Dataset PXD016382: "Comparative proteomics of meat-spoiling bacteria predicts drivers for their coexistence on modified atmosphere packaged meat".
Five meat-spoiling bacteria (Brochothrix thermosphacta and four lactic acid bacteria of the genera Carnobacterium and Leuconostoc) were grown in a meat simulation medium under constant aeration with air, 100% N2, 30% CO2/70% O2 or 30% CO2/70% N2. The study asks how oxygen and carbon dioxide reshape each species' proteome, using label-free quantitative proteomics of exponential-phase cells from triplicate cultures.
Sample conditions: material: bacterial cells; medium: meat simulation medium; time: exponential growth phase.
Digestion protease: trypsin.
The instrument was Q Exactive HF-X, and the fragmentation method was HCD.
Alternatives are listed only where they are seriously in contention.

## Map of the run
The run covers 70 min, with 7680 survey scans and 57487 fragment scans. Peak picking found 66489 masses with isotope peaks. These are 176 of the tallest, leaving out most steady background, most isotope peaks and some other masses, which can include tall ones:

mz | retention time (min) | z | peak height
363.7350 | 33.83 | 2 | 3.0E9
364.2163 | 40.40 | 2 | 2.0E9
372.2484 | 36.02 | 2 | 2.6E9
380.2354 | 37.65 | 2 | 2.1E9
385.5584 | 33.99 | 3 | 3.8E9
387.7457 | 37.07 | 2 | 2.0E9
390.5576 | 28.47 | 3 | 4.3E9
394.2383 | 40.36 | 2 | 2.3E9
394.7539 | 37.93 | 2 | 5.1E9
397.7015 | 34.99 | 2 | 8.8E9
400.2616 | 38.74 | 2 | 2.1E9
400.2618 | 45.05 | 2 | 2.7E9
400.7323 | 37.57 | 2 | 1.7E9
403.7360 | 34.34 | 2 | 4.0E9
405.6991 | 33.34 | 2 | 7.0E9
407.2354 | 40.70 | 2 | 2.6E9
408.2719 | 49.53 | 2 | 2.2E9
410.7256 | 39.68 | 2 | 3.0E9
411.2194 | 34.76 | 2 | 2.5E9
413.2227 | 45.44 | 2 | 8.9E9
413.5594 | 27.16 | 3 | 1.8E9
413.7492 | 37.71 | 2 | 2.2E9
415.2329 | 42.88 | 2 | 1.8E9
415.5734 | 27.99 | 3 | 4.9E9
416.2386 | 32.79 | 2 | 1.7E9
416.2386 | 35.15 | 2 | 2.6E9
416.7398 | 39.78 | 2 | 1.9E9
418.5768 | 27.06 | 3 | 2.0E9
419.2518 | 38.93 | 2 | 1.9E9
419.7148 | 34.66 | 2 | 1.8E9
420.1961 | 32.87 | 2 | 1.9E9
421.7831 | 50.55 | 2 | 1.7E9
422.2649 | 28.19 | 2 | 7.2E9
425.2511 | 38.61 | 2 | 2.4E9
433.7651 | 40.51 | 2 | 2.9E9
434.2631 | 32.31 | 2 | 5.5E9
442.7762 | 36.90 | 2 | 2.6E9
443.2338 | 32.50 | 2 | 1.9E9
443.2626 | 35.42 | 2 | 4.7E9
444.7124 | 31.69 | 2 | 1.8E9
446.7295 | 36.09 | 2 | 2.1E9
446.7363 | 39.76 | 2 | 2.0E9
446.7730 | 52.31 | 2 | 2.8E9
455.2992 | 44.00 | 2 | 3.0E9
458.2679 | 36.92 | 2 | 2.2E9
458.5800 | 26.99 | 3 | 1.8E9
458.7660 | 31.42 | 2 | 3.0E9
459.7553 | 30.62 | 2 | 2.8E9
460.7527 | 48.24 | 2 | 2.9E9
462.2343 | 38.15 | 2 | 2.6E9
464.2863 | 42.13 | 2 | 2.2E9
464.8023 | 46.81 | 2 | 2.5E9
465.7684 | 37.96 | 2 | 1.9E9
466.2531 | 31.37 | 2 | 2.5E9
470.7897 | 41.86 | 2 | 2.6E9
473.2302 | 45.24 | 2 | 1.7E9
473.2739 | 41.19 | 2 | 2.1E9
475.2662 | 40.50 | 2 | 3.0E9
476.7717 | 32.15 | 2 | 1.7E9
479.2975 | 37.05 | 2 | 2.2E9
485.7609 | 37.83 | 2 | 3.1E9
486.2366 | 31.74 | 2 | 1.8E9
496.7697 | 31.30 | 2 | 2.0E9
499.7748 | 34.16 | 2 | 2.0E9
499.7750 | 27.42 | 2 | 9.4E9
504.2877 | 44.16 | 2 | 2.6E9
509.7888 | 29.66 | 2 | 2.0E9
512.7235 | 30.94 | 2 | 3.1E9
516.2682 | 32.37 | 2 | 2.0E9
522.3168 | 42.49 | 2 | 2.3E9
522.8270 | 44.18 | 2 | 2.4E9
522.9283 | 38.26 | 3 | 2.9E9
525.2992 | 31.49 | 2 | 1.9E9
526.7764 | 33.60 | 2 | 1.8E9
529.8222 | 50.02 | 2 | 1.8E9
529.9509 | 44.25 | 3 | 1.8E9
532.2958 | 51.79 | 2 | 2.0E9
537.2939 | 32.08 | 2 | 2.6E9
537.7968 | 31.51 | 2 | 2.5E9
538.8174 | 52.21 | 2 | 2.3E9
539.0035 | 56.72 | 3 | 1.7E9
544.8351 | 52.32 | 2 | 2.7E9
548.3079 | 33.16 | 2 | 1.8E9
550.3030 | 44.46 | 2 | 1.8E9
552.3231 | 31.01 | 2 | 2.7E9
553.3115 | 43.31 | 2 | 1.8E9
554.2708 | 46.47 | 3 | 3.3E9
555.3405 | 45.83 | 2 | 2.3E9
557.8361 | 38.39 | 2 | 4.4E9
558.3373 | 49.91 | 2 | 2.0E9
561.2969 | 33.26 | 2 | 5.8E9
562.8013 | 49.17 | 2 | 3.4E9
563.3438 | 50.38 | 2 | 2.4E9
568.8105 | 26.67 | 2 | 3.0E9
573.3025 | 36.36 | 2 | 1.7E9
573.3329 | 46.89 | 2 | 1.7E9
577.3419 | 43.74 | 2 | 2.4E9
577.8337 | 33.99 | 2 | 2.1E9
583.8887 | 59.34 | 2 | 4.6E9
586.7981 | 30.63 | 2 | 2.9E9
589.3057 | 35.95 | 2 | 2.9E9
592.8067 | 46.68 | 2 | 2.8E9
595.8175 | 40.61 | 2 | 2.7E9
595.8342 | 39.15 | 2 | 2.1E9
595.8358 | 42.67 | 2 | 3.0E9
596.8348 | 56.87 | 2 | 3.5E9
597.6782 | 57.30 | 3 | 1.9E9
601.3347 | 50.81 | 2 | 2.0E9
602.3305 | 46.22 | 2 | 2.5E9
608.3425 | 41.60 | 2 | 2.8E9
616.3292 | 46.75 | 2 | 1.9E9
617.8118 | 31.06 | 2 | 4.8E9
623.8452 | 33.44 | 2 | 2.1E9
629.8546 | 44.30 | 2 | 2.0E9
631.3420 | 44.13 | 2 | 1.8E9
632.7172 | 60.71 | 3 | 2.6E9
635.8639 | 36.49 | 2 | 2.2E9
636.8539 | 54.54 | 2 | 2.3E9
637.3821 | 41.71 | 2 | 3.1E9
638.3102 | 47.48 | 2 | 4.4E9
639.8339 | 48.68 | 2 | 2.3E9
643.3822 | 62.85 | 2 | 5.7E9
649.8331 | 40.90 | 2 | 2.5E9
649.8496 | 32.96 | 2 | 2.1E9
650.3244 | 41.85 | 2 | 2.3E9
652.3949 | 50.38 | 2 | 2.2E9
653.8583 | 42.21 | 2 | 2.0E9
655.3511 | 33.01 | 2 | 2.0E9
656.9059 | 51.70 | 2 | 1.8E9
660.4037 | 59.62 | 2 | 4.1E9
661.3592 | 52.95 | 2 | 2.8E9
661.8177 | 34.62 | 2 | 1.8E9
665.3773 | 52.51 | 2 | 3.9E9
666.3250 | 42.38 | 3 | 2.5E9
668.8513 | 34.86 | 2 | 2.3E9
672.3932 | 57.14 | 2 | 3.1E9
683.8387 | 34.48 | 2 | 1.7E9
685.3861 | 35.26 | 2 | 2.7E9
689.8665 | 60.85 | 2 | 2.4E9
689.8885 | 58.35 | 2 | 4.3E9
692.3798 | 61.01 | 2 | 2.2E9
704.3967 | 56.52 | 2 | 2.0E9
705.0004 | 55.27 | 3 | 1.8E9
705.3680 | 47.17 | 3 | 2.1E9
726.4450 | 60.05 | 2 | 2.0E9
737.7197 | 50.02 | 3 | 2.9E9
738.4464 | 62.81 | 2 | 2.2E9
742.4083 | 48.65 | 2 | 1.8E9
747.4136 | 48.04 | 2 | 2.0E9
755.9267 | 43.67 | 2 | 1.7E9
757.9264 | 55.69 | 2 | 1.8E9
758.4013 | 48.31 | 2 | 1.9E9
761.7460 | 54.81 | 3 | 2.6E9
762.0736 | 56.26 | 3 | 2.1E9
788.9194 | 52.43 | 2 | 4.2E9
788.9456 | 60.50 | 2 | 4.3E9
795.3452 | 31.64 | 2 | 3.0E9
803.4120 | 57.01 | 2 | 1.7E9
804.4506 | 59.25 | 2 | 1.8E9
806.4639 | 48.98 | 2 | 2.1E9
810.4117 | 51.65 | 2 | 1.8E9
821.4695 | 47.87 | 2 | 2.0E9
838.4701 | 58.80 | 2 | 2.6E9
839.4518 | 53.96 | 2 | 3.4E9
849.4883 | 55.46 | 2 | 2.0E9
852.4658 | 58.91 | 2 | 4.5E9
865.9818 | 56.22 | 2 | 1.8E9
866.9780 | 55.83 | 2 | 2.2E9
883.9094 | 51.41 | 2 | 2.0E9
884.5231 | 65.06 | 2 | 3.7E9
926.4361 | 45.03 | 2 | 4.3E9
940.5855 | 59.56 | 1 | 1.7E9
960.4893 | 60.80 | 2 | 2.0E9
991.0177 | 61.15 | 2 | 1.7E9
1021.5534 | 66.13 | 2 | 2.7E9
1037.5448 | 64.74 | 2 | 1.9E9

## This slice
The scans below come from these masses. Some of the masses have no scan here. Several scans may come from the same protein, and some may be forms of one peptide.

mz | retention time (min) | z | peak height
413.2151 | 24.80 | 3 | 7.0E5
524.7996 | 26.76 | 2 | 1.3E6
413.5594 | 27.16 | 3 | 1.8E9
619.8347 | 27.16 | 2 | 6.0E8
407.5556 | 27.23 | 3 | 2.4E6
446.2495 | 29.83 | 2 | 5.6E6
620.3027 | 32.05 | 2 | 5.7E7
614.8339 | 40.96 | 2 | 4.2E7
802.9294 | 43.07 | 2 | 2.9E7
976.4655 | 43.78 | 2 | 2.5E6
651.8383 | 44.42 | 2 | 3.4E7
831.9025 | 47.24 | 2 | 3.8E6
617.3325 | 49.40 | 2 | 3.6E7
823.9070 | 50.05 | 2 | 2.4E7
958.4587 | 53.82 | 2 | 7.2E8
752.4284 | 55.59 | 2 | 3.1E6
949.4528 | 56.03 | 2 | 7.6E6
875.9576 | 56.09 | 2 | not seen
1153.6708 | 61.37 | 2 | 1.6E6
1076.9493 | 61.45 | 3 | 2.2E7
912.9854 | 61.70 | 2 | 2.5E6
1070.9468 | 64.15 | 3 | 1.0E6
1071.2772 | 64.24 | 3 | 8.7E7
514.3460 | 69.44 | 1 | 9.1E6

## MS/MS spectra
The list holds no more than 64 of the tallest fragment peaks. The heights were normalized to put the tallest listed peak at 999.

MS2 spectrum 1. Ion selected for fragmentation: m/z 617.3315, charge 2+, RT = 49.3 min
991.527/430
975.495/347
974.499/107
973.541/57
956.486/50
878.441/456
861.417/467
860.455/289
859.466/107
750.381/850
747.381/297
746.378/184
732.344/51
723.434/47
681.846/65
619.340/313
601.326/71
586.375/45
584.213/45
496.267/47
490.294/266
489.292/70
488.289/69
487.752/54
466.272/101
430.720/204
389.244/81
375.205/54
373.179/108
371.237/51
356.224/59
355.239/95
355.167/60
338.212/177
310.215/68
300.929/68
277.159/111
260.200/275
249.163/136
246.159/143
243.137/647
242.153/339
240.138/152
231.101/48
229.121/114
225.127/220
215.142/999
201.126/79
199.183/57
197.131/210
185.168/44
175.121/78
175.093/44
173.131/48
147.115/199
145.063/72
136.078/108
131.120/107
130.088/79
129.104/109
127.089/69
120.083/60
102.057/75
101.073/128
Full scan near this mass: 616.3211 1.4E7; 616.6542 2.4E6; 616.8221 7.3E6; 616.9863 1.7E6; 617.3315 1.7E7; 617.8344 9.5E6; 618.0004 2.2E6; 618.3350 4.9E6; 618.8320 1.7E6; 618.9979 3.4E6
Match: ELLQMETELK, 99%
From: Toxic anion resistance protein (yaaN, A0A1D2LUV1)
Matched peaks: 147.12: y1, 260.20: y2, 389.24: y3, 490.29: y4, 619.34: y5, 750.38: y6, 878.44: y7, 991.53: y8, 496.27: y8^2, 243.14: b2, 356.22: b3, 129.10: y1-18, 130.09: y1-17, 371.24: y3-18, 601.33: y5-18, 861.42: y7-17, 430.72: y7-18^2, 974.50: y8-17, 487.75: y8-17^2, 225.13: b2-18, 338.21: b3-18, 466.27: b4-18, 102.06: a1, 215.14: a2, 231.10: ET internal, 242.15: LQ internal, 355.24: LLQ internal, 101.07: immonium Q

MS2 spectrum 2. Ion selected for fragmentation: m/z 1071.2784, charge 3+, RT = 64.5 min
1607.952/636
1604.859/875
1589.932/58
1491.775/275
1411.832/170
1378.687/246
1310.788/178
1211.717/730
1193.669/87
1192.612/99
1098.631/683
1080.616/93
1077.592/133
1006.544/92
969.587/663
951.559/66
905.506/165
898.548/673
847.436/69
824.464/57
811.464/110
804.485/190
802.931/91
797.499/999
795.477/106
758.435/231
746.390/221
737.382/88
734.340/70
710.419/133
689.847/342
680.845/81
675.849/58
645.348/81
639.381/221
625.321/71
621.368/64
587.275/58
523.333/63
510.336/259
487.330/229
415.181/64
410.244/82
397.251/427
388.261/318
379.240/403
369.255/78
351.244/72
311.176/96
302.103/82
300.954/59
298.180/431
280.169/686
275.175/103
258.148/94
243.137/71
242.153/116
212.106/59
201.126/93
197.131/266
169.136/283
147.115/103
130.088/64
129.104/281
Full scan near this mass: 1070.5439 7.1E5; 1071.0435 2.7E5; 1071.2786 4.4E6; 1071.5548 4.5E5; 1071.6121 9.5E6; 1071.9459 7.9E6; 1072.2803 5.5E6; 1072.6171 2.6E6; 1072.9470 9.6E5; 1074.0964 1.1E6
Match: KVGMTQIFTAN[+0.9840]GELIPVTVIEATPNVVLQK, 98%
From: Large ribosomal subunit protein uL3 (rplC, A0A1D2JVA2)
Matched peaks: 147.12: y1, 275.18: y2, 388.26: y3, 487.33: y4, 797.50: y7, 898.55: y8, 969.59: y9, 1098.63: y10, 1211.72: y11, 1310.79: y12, 1411.83: y13, 1607.95: y15, 804.49: y15^2, 645.35: b6, 758.44: b7, 905.51: b8, 1006.54: b9, 1077.59: b10, 1192.61: b11, 625.32: b12^2, 1378.69: b13, 689.85: b13^2, 1491.78: b14, 746.39: b14^2, 1604.86: b15, 802.93: b15^2, 129.10: y1-18, 130.09: y1-17, 258.15: y2-17, 1080.62: y10-18, 795.48: y15-18^2, 680.85: b13-18^2, 737.38: b14-18^2, 169.14: PV-28 internal, 197.13: PV internal, 201.13: VT internal, 212.11: PN internal, 242.15: QI internal, 243.14: EL internal, 280.17: PVT-18 internal, 298.18: PVT internal, 302.10: N[+0.9840]GE internal, 311.18: PNV internal, 397.25: PVTV internal, 410.24: PNVV internal, 510.34: PVTVI internal, 523.33: PNVVL internal, 639.38: PVTVIE internal

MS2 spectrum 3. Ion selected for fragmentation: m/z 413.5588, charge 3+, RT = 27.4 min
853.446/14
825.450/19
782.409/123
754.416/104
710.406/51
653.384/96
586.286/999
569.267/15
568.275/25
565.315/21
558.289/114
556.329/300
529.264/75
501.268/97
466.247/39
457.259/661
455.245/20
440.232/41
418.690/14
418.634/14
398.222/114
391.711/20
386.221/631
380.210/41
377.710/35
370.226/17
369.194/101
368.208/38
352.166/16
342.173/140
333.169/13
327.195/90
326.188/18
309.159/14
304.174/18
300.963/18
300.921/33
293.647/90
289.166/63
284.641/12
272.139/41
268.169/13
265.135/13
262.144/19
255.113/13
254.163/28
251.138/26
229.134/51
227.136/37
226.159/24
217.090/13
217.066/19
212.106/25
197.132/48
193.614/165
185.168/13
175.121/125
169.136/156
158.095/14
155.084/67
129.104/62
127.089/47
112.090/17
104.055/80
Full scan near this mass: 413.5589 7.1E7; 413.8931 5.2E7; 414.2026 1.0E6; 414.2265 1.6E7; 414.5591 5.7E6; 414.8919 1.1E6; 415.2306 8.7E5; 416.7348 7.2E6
Match: RPGSMGPVAPNR, 99%
From: Large ribosomal subunit protein uL3 (rplC, A0A1D2JVA2)
Matched peaks: 175.12: y1, 289.17: y2, 386.22: y3, 193.61: y3^2, 457.26: y4, 229.13: y4^2, 556.33: y5, 653.38: y6, 327.20: y6^2, 710.41: y7, 254.16: b2, 398.22: b4, 529.26: b5, 265.14: b5^2, 586.29: b6, 293.65: b6^2, 342.17: b7^2, 782.41: b8, 391.71: b8^2, 853.45: b9, 158.10: y1-17, 272.14: y2-17, 368.21: y3-18, 369.19: y3-17, 440.23: y4-17, 380.21: b4-18, 568.28: b6-18, 284.64: b6-18^2, 333.17: b7-18^2, 370.23: a4, 501.27: a5, 558.29: a6, 754.42: a8, 825.45: a9, 127.09: PG-28 internal, 155.08: PG internal, 169.14: PV-28 internal, 197.13: PV internal, 212.11: PN internal, 268.17: PVA internal, 104.06: immonium M, 112.09: immonium R-17

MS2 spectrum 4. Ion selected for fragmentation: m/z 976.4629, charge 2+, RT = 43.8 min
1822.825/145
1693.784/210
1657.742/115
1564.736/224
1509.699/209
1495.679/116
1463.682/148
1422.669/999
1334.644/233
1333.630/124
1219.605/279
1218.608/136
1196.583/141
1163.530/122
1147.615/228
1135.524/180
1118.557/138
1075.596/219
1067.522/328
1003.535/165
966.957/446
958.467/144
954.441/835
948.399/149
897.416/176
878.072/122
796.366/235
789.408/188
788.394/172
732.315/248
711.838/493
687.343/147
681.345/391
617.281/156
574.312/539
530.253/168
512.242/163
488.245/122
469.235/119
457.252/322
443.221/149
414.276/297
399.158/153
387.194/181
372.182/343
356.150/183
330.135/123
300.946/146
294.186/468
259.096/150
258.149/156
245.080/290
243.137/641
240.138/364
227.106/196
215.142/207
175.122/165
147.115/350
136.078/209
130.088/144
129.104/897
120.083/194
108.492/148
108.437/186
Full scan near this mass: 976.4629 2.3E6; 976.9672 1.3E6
Match: IEEASPEELGTN[+0.9840]SNAFSR, 98%
From: Toxic anion resistance protein (yaaN, A0A1D2LUV1)
Matched peaks: 175.12: y1, 681.35: y6, 796.37: y7, 897.42: y8, 954.44: y9, 1067.52: y10, 1196.58: y11, 1422.67: y13, 711.84: y13^2, 1509.70: y14, 243.14: b2, 372.18: b3, 443.22: b4, 530.25: b5, 512.24: b5-18, 215.14: a2, 330.14: EEA internal, 356.15: PEE internal, 387.19: LGTN[+0.9840] internal, 469.24: PEEL internal, 120.08: immonium F

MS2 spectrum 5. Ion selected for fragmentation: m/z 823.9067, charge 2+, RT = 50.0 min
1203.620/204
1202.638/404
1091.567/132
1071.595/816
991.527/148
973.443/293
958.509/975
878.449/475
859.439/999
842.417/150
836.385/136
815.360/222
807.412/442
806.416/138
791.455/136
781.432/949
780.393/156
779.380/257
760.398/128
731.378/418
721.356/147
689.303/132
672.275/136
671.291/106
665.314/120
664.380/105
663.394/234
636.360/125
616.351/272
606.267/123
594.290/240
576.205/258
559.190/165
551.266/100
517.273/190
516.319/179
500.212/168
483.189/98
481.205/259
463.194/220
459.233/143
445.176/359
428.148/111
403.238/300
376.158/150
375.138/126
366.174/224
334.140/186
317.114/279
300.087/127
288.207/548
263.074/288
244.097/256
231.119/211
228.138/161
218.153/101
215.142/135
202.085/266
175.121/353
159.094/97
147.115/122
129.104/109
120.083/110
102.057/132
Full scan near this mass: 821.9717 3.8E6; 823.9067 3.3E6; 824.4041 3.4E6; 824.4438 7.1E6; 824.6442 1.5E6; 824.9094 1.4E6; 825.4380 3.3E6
Match: SNDQMLVQDVNDLR, 99%
From: Toxic anion resistance protein (yaaN, A0A1D2LUV1)
Matched peaks: 175.12: y1, 288.21: y2, 403.24: y3, 616.35: y5, 731.38: y6, 859.44: y7, 958.51: y8, 1071.60: y9, 1202.64: y10, 780.39: y13^2, 202.09: b2, 317.11: b3, 445.18: b4, 689.30: b6, 842.42: y7-17, 300.09: b3-17, 428.15: b4-17, 559.19: b5-17, 671.29: b6-18, 672.28: b6-17, 228.14: VQ internal, 244.10: DQ internal, 375.14: DQM internal

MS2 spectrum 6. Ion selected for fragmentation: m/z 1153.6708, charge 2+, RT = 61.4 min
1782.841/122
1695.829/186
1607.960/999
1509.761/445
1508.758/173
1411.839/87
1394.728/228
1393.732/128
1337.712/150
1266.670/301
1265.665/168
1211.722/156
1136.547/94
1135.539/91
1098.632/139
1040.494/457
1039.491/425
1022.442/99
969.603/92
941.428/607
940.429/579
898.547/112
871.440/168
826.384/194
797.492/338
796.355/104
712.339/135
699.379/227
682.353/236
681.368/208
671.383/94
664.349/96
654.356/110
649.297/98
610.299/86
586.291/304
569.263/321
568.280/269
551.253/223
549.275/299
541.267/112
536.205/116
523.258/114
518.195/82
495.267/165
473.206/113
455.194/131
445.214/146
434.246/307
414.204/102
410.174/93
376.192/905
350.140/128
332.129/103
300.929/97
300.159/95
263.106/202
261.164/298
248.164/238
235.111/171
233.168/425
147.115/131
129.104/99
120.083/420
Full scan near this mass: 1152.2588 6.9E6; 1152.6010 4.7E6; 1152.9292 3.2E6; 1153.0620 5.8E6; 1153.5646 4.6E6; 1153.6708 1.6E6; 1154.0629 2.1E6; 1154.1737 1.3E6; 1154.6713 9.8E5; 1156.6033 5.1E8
Against scan 2, the neutral mass is about 905.49 Da lighter. Shared peaks include scan 2's y1, y7, y8, y10, y11, y13 and y15. Moved by the same mass: scan 2's b13 to 473.21 (b5 here), b14 to 586.29 (b6 here), b15 to 699.38 (b7 here).
Match: TANGELIPVTVIEATPNVVLQK, 90%
From: Large ribosomal subunit protein uL3 (rplC, A0A1D2JVA2)
Matched peaks: 147.12: y1, 797.49: y7, 898.55: y8, 1098.63: y10, 1211.72: y11, 1411.84: y13, 1607.96: y15, 473.21: b5, 586.29: b6, 699.38: b7, 129.10: y1-18, 455.19: b5-18, 568.28: b6-18, 569.26: b6-17, 681.37: b7-18, 682.35: b7-17, 445.21: a5, 671.38: a7, 300.16: GEL internal, 414.20: NGEL internal

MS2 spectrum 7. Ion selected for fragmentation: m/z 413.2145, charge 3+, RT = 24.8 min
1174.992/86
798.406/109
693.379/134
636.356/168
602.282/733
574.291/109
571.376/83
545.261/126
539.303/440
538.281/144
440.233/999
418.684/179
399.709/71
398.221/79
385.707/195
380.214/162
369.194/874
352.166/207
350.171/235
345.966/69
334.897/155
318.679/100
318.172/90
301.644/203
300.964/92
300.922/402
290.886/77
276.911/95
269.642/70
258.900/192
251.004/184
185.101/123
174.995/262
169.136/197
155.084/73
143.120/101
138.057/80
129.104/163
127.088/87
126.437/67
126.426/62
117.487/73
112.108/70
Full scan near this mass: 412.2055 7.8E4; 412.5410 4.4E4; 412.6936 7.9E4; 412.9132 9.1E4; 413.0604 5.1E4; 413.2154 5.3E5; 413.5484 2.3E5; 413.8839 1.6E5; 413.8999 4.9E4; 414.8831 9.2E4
Match: RPGSM[+15.9949]GPVAPN[-17.0265]R, 70%
From: Large ribosomal subunit protein uL3 (rplC, A0A1D2JVA2), if the peptide is right
Matched peaks: 369.19: y3, 185.10: y3^2, 440.23: y4, 539.30: y5, 636.36: y6, 318.68: y6^2, 693.38: y7, 398.22: b4, 545.26: b5, 602.28: b6, 301.64: b6^2, 350.17: b7^2, 798.41: b8, 399.71: b8^2, 352.17: y3-17, 380.21: b4-18, 538.28: b6-64, 127.09: PG-28 internal, 155.08: PG internal

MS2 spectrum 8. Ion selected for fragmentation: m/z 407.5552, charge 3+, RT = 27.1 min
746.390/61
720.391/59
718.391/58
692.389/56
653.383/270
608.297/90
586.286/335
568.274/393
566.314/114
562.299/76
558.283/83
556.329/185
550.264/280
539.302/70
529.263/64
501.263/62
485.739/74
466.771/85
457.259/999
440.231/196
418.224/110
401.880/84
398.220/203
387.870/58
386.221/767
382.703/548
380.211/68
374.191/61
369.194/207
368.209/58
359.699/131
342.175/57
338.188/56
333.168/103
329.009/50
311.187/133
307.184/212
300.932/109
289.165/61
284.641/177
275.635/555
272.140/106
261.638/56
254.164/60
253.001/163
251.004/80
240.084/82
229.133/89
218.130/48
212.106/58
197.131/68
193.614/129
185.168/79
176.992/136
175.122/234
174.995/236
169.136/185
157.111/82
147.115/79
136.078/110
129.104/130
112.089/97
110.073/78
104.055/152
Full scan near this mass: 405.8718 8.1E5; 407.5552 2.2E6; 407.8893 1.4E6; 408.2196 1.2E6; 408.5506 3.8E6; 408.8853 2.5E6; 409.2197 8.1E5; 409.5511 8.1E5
Match: unidentified

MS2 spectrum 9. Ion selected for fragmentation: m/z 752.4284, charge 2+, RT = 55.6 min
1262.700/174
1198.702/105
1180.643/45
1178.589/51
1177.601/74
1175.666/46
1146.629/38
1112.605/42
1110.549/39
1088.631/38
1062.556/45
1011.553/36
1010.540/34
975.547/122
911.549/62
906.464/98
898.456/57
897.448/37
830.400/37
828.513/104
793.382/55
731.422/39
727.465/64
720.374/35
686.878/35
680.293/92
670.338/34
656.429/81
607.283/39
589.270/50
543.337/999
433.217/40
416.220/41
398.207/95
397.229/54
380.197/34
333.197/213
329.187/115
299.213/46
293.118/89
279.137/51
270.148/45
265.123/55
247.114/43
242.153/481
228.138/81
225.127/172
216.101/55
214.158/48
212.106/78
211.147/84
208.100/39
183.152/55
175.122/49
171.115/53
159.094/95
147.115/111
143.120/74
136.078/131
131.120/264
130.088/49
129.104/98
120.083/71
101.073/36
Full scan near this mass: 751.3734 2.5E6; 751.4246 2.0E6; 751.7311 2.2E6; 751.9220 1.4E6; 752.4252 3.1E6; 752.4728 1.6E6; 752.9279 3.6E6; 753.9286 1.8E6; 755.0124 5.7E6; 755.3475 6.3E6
Match: IQSSIM[+15.9949]TAIPLWK, 99%
From: Toxic anion resistance protein (yaaN, A0A1D2LUV1)
Matched peaks: 147.12: y1, 333.20: y2, 543.34: y4, 656.43: y5, 727.47: y6, 828.51: y7, 975.55: y8, 1088.63: y9, 1175.67: y10, 1262.70: y11, 242.15: b2, 329.19: b3, 416.22: b4, 129.10: y1-18, 130.09: y1-17, 911.55: y8-64, 1198.70: y11-64, 686.88: y12-18^2, 225.13: b2-17, 398.21: b4-18, 214.16: a2, 183.15: IP-28 internal, 211.15: IP internal, 216.10: QS internal, 397.23: PLW internal, 433.22: IM[+15.9949]TA internal, 101.07: immonium Q, 159.09: immonium W

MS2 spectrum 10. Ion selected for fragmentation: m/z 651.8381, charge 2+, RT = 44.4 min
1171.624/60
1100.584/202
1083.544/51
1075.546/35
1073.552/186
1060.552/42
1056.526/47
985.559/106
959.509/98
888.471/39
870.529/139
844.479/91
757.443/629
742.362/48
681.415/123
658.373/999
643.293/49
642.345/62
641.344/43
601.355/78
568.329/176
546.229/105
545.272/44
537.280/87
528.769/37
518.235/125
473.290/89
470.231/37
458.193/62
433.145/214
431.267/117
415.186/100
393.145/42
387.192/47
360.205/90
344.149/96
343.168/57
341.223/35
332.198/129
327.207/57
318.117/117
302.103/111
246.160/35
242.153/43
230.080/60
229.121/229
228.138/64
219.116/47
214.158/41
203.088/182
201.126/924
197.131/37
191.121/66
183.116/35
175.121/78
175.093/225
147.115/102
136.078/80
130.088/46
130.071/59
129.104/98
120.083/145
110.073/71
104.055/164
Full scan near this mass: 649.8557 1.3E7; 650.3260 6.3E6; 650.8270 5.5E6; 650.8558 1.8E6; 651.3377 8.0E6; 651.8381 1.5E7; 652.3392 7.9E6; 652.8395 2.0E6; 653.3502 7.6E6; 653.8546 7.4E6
Match: MADDLVGQINAR, 99%
From: Toxic anion resistance protein (yaaN, A0A1D2LUV1)
Matched peaks: 175.12: y1, 246.16: y2, 360.21: y3, 473.29: y4, 601.36: y5, 658.37: y6, 757.44: y7, 870.53: y8, 985.56: y9, 1100.58: y10, 1171.62: y11, 203.09: b2, 318.12: b3, 433.15: b4, 546.23: b5, 641.34: y6-17, 175.09: a2, 518.24: a5, 201.13: DL-28 internal, 214.16: QI-28 internal, 228.14: IN internal, 229.12: DL internal, 242.15: QI internal, 302.10: ADD internal, 344.15: DDL internal, 415.19: ADDL internal, 104.06: immonium M

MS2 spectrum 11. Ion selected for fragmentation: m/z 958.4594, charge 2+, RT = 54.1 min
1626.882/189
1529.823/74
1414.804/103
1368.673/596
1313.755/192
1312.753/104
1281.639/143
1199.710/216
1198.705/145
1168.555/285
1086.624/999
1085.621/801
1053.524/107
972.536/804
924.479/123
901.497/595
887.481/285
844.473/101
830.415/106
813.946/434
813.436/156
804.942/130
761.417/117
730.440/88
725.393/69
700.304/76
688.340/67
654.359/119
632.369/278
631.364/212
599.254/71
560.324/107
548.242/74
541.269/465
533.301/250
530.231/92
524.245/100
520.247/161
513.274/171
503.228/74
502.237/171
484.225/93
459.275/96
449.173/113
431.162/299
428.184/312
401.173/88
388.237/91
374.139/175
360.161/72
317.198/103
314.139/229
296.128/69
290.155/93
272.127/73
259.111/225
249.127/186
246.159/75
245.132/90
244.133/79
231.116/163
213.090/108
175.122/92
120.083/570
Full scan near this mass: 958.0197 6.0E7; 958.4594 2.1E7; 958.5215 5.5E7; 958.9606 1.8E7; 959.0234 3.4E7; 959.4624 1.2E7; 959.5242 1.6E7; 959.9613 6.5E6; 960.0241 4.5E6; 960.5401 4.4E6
Match: EFDGVSLDEYEVGSEIK, 99%
From: Large ribosomal subunit protein uL3 (rplC, A0A1D2JVA2)
Matched peaks: 533.30: y5, 632.37: y6, 761.42: y7, 924.48: y8, 1053.52: y9, 1168.56: y10, 1281.64: y11, 1368.67: y12, 449.17: b4, 548.24: b5, 259.11: b2-18, 374.14: b3-18, 431.16: b4-18, 530.23: b5-18, 249.13: a2, 520.25: a5, 244.13: GVS internal, 272.13: DGV internal, 120.08: immonium F
Probable co-eluting peptide: AAFPDTNIIAGNVATAAAAR (2+, m/z 958.02): 175.12: y1, 246.16: y2, 290.16: b3, 317.20: y3, 388.24: y4, 459.28: y5, 502.24: b5, 560.32: y6, 631.36: y7, 830.42: b8, 844.47: y9, 901.50: y10, 972.54: y11, 1085.62: y12, 1198.71: y13, 1312.75: y14

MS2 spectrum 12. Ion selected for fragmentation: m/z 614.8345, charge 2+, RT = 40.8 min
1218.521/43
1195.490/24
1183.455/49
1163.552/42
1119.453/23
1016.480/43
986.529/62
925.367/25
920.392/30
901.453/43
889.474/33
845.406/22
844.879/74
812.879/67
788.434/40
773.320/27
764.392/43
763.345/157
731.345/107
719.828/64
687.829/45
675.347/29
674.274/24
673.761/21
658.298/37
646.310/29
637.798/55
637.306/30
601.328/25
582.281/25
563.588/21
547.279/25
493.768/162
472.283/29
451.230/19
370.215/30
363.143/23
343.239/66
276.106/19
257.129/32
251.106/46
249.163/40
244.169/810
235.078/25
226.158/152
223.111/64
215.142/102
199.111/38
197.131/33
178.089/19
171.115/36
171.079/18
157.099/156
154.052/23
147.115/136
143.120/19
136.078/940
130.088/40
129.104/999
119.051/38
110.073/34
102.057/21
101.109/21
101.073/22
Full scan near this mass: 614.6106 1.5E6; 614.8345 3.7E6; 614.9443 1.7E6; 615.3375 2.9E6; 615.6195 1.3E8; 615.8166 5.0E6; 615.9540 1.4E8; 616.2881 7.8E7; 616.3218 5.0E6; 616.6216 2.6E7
Match: ELPTLQAEAEK, 90%
From: Toxic anion resistance protein (yaaN, A0A1D2LUV1)
Matched peaks: 147.12: y1, 547.28: y5, 675.35: y6, 889.47: y8, 986.53: y9, 493.77: y9^2, 129.10: y1-18, 130.09: y1-17, 102.06: a1, 215.14: a2, 101.07: immonium Q, 101.11: immonium K

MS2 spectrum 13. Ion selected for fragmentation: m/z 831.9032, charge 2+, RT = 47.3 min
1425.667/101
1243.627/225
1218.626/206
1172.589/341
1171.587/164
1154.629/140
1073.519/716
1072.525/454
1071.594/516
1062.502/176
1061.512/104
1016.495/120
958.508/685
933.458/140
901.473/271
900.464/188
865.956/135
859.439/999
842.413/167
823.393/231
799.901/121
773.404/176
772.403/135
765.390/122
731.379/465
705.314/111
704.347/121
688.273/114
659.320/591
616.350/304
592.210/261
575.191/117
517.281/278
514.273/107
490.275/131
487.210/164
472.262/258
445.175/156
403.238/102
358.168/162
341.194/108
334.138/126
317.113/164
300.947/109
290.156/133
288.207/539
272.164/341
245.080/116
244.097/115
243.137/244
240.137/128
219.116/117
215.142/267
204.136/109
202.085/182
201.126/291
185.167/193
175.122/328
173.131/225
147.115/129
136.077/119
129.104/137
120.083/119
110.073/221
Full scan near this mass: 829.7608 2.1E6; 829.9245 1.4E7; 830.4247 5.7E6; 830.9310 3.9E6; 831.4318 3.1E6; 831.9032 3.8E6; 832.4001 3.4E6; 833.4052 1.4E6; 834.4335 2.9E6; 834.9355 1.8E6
Relative to scan 5, the neutral mass is about 15.99 Da heavier. The peaks in common include that scan's y1, y2, y3, y5, y6, y7, y8 and y9. Moved by the same mass: that scan's y10 to 1218.63.
Match: SNDQM[+15.9949]LVQDVNDLR, 99%
From: Toxic anion resistance protein (yaaN, A0A1D2LUV1)
Matched peaks: 175.12: y1, 288.21: y2, 403.24: y3, 517.28: y4, 616.35: y5, 731.38: y6, 859.44: y7, 958.51: y8, 1071.59: y9, 1218.63: y10, 202.09: b2, 317.11: b3, 445.18: b4, 592.21: b5, 842.41: y7-17, 1154.63: y10-64, 575.19: b5-17, 688.27: b6-17, 799.90: prec-64^2, 823.39: prec-17^2
Probable co-eluting peptide: TVAFAVGDGALPSNEGR (2+, m/z 830.93): 201.13: b2, 272.16: b3, 490.28: b5, 659.32: y6, 772.40: y7, 900.46: y9, 1171.59: y12

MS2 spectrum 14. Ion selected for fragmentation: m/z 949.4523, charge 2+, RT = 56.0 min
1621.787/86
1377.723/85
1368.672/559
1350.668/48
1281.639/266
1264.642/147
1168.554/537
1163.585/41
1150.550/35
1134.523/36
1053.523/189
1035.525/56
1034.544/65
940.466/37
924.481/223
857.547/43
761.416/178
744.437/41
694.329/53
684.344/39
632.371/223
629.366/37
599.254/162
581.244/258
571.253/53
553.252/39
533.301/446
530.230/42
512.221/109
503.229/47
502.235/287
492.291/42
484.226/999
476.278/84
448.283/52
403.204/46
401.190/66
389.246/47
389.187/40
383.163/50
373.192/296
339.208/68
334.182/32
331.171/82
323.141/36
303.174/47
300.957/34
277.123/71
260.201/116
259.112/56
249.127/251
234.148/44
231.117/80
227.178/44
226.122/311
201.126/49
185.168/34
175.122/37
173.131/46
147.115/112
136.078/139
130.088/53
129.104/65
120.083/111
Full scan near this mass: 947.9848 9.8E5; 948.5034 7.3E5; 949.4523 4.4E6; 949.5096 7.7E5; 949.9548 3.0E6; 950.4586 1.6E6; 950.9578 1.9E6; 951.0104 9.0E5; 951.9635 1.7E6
Relative to scan 11, this peptide measures about 18.01 Da lighter. The peaks in common include that scan's y5, y6, y7, y8, y9, y10, y11 and y12. Moved by the same mass: that scan's b5 to 530.23.
Match: EFD[-18.0106]GVSLDEYEVGSEIK, 85%
From: Large ribosomal subunit protein uL3 (rplC, A0A1D2JVA2)
Matched peaks: 147.12: y1, 260.20: y2, 389.25: y3, 476.28: y4, 533.30: y5, 632.37: y6, 761.42: y7, 924.48: y8, 1053.52: y9, 1168.55: y10, 1281.64: y11, 1368.67: y12, 1621.79: y15, 277.12: b2, 530.23: b5, 129.10: y1-18, 130.09: y1-17, 1150.55: y10-18, 1350.67: y12-18, 259.11: b2-18, 512.22: b5-18, 599.25: b6-18, 249.13: a2, 502.24: a5, 173.13: SL-28 internal, 201.13: SL internal, 401.19: FD[-18.0106]GV internal, 120.08: immonium F, 136.08: immonium Y

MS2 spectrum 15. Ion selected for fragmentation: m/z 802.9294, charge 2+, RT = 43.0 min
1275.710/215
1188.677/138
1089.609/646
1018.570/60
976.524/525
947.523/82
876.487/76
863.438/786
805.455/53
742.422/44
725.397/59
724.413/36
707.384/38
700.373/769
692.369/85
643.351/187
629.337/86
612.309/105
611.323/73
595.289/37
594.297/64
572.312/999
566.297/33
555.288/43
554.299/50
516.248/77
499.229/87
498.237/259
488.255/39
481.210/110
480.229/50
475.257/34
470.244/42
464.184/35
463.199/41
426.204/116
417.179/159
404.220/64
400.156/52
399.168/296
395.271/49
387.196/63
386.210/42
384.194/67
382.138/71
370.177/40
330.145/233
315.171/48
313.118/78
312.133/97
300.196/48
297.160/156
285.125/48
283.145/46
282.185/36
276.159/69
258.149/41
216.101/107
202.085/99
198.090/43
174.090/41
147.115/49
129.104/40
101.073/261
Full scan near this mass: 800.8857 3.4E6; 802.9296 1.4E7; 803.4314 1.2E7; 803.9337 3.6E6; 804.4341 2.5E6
Match: NSQSVLLYGAPAQEK, 99%
From: Toxic anion resistance protein (yaaN, A0A1D2LUV1)
Matched peaks: 147.12: y1, 276.16: y2, 404.22: y3, 475.26: y4, 572.31: y5, 643.35: y6, 700.37: y7, 863.44: y8, 976.52: y9, 1089.61: y10, 1188.68: y11, 1275.71: y12, 202.09: b2, 330.15: b3, 417.18: b4, 516.25: b5, 629.34: b6, 742.42: b7, 129.10: y1-18, 258.15: y2-18, 386.21: y3-18, 387.20: y3-17, 554.30: y5-18, 555.29: y5-17, 312.13: b3-18, 313.12: b3-17, 399.17: b4-18, 400.16: b4-17, 498.24: b5-18, 611.32: b6-18, 612.31: b6-17, 724.41: b7-18, 725.40: b7-17, 174.09: a2, 488.26: a5, 198.09: SQ-18 internal, 216.10: SQ internal, 282.19: SVL-18 internal, 297.16: PAQ internal, 300.20: SVL internal, 315.17: QSV internal, 426.20: PAQE internal, 101.07: immonium Q
Probable co-eluting peptide: ITDEQAAALGSSLNSK (2+, m/z 802.92): 692.37: y7, 805.46: y8, 876.49: y9, 947.52: y10, 1018.57: y11

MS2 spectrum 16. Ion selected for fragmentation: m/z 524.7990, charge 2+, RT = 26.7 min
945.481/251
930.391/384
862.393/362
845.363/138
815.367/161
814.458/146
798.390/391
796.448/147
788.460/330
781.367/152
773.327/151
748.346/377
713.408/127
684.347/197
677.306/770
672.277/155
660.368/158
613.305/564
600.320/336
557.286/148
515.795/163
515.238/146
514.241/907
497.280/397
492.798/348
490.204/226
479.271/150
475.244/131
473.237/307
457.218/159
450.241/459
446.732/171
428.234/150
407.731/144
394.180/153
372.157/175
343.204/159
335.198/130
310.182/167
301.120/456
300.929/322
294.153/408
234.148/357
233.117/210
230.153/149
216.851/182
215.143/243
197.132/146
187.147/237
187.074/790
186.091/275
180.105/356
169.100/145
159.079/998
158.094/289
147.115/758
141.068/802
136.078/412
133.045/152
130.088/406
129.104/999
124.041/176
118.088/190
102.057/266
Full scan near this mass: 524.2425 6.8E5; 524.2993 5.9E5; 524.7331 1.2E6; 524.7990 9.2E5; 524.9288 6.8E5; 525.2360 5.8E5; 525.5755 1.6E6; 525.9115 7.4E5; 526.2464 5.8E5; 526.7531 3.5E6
Match: RSINEITSK with an M+1 precursor, 70%
From: Toxic anion resistance protein (yaaN, A0A1D2LUV1), if the peptide is right
Matched peaks: 147.12: y1, 234.15: y2, 335.20: y3, 600.32: b5, 713.41: b6, 814.46: b7, 407.73: b7^2, 129.10: y1-18, 130.09: y1-17, 796.45: b7-18, 102.06: immonium E

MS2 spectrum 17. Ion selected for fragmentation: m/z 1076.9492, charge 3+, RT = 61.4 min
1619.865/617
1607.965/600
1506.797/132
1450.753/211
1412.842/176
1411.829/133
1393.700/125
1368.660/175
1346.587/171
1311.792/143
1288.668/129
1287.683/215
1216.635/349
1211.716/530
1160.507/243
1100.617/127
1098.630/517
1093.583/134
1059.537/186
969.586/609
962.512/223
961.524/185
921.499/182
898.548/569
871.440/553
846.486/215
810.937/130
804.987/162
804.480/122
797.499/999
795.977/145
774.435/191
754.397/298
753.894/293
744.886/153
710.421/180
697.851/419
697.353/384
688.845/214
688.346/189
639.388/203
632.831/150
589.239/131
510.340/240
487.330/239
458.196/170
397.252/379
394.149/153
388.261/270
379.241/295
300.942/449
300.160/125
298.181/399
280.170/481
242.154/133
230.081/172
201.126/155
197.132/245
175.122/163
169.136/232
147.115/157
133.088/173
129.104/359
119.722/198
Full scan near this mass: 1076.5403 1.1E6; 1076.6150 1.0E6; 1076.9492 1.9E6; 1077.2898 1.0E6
Match: KVGM[+15.9949]TQIFTANGELIPVTVIEATPNVVLQK with an M+2 precursor, 99%
From: Large ribosomal subunit protein uL3 (rplC, A0A1D2JVA2)
Matched peaks: 147.12: y1, 388.26: y3, 487.33: y4, 797.50: y7, 898.55: y8, 969.59: y9, 1098.63: y10, 1211.72: y11, 1411.83: y13, 1607.97: y15, 804.48: y15^2, 774.44: b7, 921.50: b8, 1093.58: b10, 632.83: b12^2, 1393.70: b13, 697.35: b13^2, 753.89: b14^2, 1619.87: b15, 129.10: y1-18, 795.98: y15-17^2, 688.35: b13-18^2, 688.85: b13-17^2, 744.89: b14-18^2, 169.14: PV-28 internal, 197.13: PV internal, 201.13: VT internal, 242.15: QI internal, 280.17: PVT-18 internal, 298.18: PVT internal, 300.16: GEL internal, 397.25: PVTV internal, 697.85: b13^2 13C, 754.40: b14^2 13C, 804.99: y15^2 13C, 1412.84: y13 13C

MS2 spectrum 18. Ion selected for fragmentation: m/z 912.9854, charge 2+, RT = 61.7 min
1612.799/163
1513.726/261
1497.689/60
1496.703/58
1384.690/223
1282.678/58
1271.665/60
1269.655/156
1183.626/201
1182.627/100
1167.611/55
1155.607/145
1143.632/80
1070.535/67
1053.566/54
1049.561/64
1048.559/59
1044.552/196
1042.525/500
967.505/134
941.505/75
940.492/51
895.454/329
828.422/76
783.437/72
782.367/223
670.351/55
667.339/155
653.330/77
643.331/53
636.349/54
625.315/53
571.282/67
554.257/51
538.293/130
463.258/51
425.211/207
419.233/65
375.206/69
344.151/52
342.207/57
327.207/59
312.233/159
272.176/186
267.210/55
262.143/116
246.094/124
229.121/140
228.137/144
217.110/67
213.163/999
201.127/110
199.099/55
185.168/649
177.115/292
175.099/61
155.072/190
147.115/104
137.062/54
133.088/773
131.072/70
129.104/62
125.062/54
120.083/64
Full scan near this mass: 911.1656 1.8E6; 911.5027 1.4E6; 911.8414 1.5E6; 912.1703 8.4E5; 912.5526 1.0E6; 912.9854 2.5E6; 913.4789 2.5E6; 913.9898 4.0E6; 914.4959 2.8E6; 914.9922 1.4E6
Match: VLVEDNLFLDELYDK, 99%
From: Toxic anion resistance protein (yaaN, A0A1D2LUV1)
Matched peaks: 147.12: y1, 262.14: y2, 425.21: y3, 538.29: y4, 667.34: y5, 782.37: y6, 895.45: y7, 1042.53: y8, 1155.61: y9, 1269.66: y10, 1384.69: y11, 1513.73: y12, 1612.80: y13, 213.16: b2, 312.23: b3, 670.35: b6, 783.44: b7, 129.10: y1-18, 1496.70: y12-17, 653.33: b6-17, 185.17: a2, 201.13: VE-28 internal, 228.14: NL internal, 229.12: VE internal, 342.21: LVE internal, 344.15: VED internal, 375.21: NLF internal, 120.08: immonium F

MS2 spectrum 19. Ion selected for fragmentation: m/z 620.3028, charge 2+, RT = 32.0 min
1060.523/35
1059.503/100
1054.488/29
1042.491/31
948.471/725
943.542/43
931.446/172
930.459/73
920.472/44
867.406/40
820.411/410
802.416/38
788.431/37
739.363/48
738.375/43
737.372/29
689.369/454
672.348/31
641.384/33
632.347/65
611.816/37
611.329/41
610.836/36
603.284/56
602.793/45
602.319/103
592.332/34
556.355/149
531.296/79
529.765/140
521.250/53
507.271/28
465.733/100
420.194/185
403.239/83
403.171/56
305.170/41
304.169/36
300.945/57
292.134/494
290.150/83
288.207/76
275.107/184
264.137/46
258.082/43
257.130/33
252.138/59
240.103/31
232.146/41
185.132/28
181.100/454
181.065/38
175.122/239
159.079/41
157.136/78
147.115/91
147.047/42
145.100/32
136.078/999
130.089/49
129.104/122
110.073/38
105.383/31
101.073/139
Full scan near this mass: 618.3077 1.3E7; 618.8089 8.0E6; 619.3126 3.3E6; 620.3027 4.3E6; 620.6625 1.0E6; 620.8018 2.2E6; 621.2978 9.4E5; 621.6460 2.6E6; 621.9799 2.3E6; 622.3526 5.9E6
Match: YQQMGTQIDR, 99%
From: Toxic anion resistance protein (yaaN, A0A1D2LUV1)
Matched peaks: 175.12: y1, 290.15: y2, 403.24: y3, 531.30: y4, 632.35: y5, 689.37: y6, 820.41: y7, 948.47: y8, 292.13: b2, 420.19: b3, 672.35: y6-17, 930.46: y8-18, 931.45: y8-17, 465.73: y8-18^2, 1059.50: y9-17, 529.77: y9-18^2, 275.11: b2-17, 403.17: b3-17, 264.14: a2, 159.08: GT internal, 257.13: QQ internal, 101.07: immonium Q, 136.08: immonium Y

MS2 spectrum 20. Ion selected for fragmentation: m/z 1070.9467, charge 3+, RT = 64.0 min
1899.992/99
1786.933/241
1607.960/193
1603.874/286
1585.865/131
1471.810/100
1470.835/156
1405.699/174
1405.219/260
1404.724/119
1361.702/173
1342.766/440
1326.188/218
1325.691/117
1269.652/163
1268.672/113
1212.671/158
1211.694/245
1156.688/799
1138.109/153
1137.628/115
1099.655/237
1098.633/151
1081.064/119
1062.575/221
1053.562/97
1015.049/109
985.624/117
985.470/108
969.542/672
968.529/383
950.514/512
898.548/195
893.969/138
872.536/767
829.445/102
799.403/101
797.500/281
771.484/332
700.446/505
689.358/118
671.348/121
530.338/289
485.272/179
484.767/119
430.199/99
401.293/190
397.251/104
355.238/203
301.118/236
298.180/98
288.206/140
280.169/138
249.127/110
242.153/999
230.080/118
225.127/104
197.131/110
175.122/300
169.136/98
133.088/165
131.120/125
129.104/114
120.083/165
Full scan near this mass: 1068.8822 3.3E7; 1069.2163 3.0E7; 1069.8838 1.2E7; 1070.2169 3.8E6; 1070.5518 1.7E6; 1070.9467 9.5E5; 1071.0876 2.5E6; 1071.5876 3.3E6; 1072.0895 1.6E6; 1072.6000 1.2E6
Against scan 2, the neutral mass is about 1.00 Da lighter. The peaks in common include scan 2's y7, y8, y10 and y15. Shifted by that mass, divided by the ion's charge: scan 2's b13^2 to 689.36, b15 to 1603.87.
Match: KVGMTQIFTANGELIPVTVIEATPNVVLQK, 60%
From: Large ribosomal subunit protein uL3 (rplC, A0A1D2JVA2), if the peptide is right
Matched peaks: 700.45: y6, 797.50: y7, 898.55: y8, 1098.63: y10, 1607.96: y15, 689.36: b13^2, 1603.87: b15, 129.10: y1-18, 1585.87: b15-18, 120.08: immonium F
Probable co-eluting peptide: LQIGGSDQWGNITAGLELIR (2+, m/z 1071.09): 175.12: y1, 242.15: b2, 288.21: y2, 355.24: b3, 401.29: y3, 530.34: y4, 671.35: b7, 771.48: y7, 799.40: b8, 872.54: y8, 985.62: y9, 1156.69: y11, 1342.77: y12, 1470.84: y13, 1786.93: y17

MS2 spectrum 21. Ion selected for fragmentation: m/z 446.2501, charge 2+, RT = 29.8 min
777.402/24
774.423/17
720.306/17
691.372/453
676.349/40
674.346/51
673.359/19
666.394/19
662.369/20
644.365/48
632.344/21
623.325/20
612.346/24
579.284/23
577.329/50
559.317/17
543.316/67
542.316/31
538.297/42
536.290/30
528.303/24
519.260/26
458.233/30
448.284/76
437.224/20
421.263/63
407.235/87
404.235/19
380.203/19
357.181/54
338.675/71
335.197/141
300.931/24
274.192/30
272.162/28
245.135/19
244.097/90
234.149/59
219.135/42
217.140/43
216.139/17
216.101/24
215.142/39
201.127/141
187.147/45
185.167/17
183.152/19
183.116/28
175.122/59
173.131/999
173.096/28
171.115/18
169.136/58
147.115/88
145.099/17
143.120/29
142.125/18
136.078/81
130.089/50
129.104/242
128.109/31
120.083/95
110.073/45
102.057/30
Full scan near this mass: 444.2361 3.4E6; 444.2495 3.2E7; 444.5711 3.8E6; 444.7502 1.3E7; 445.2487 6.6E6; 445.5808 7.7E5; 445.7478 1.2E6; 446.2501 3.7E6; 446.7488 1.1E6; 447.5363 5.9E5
Match: SINEITSK, 99%
From: Toxic anion resistance protein (yaaN, A0A1D2LUV1)
Matched peaks: 147.12: y1, 234.15: y2, 335.20: y3, 448.28: y4, 577.33: y5, 691.37: y6, 201.13: b2, 129.10: y1-18, 130.09: y1-17, 216.14: y2-18, 559.32: y5-18, 673.36: y6-18, 674.35: y6-17, 183.12: b2-18, 173.13: a2, 187.15: IT-28 internal, 215.14: IT internal, 216.10: NE-28 internal, 244.10: NE internal, 357.18: INE internal, 458.23: NEIT internal, 102.06: immonium E

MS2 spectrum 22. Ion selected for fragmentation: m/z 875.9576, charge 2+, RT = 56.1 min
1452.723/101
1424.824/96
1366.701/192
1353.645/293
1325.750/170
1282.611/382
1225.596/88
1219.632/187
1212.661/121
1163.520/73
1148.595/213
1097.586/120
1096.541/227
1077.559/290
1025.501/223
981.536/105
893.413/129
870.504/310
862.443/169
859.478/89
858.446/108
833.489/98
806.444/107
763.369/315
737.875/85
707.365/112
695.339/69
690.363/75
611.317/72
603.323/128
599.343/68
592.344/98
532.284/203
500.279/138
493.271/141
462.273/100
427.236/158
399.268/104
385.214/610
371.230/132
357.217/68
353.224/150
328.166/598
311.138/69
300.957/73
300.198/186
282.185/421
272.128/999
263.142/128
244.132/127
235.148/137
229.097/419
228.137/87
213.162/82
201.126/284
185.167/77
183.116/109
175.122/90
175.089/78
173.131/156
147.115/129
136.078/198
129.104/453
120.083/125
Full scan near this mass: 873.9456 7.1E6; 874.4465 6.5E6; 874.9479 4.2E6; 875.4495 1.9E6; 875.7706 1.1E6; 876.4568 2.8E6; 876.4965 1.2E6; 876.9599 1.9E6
Match: [+57.0215]-VDIFAAGDVVDVTGTSK, 75%
From: Large ribosomal subunit protein uL3 (rplC, A0A1D2JVA2), if the peptide is right
Matched peaks: 147.12: y1, 493.27: y5, 592.34: y6, 707.37: y7, 806.44: y8, 1077.56: y11, 1148.60: y12, 1219.63: y13, 1366.70: y14, 272.13: b2, 385.21: b3, 532.28: b4, 603.32: b5, 129.10: a1, 244.13: a2, 357.22: a3, 120.08: immonium F

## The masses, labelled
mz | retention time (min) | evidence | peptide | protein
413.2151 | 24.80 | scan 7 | RPGSM[+15.9949]GPVAPN[-17.0265]R (uncertain) | rplC, if the peptide is right
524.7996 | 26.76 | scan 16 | RSINEITSK with an M+1 precursor (uncertain) | yaaN, if the peptide is right
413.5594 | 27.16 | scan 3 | RPGSMGPVAPNR | rplC
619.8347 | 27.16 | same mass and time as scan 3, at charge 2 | RPGSMGPVAPNR | rplC
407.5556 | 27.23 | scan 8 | unlabelled | -
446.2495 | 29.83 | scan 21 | SINEITSK | yaaN
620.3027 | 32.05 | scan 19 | YQQMGTQIDR | yaaN
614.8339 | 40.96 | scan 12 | ELPTLQAEAEK | yaaN
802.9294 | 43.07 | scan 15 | NSQSVLLYGAPAQEK | yaaN
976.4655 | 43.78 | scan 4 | IEEASPEELGTN[+0.9840]SNAFSR | yaaN
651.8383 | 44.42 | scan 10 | MADDLVGQINAR | yaaN
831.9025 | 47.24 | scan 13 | SNDQM[+15.9949]LVQDVNDLR | yaaN
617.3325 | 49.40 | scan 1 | ELLQMETELK | yaaN
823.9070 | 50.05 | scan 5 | SNDQMLVQDVNDLR | yaaN
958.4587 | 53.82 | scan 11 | EFDGVSLDEYEVGSEIK | rplC
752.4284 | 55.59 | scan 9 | IQSSIM[+15.9949]TAIPLWK | yaaN
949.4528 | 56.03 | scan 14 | EFD[-18.0106]GVSLDEYEVGSEIK | rplC
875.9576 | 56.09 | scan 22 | [+57.0215]-VDIFAAGDVVDVTGTSK (uncertain) | rplC, if the peptide is right
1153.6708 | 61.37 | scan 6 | TANGELIPVTVIEATPNVVLQK | rplC
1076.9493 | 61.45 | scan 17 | KVGM[+15.9949]TQIFTANGELIPVTVIEATPNVVLQK with an M+2 precursor | rplC
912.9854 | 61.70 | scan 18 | VLVEDNLFLDELYDK | yaaN
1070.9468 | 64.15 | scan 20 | KVGMTQIFTANGELIPVTVIEATPNVVLQK (uncertain) | rplC, if the peptide is right
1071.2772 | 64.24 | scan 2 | KVGMTQIFTAN[+0.9840]GELIPVTVIEATPNVVLQK | rplC
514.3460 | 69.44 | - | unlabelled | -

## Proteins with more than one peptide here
- Scans 1, 4, 5, 9, 10, 12, 13, 15, 18, 19 and 21: 10 peptides of Toxic anion resistance protein (yaaN, A0A1D2LUV1). These scans cover residues 57-83, 114-131, 139-156, 167-181, 207-231, 272-284 and 373-382 of its 389 residues. Scan 16 may belong here too.
- Scans 2, 3, 6, 11, 14 and 17: 4 peptides of Large ribosomal subunit protein uL3 (rplC, A0A1D2JVA2). These scans cover residues 9-38, 82-98 and 142-153 of its 208 residues. Scans 7, 20 and 22 may belong here too.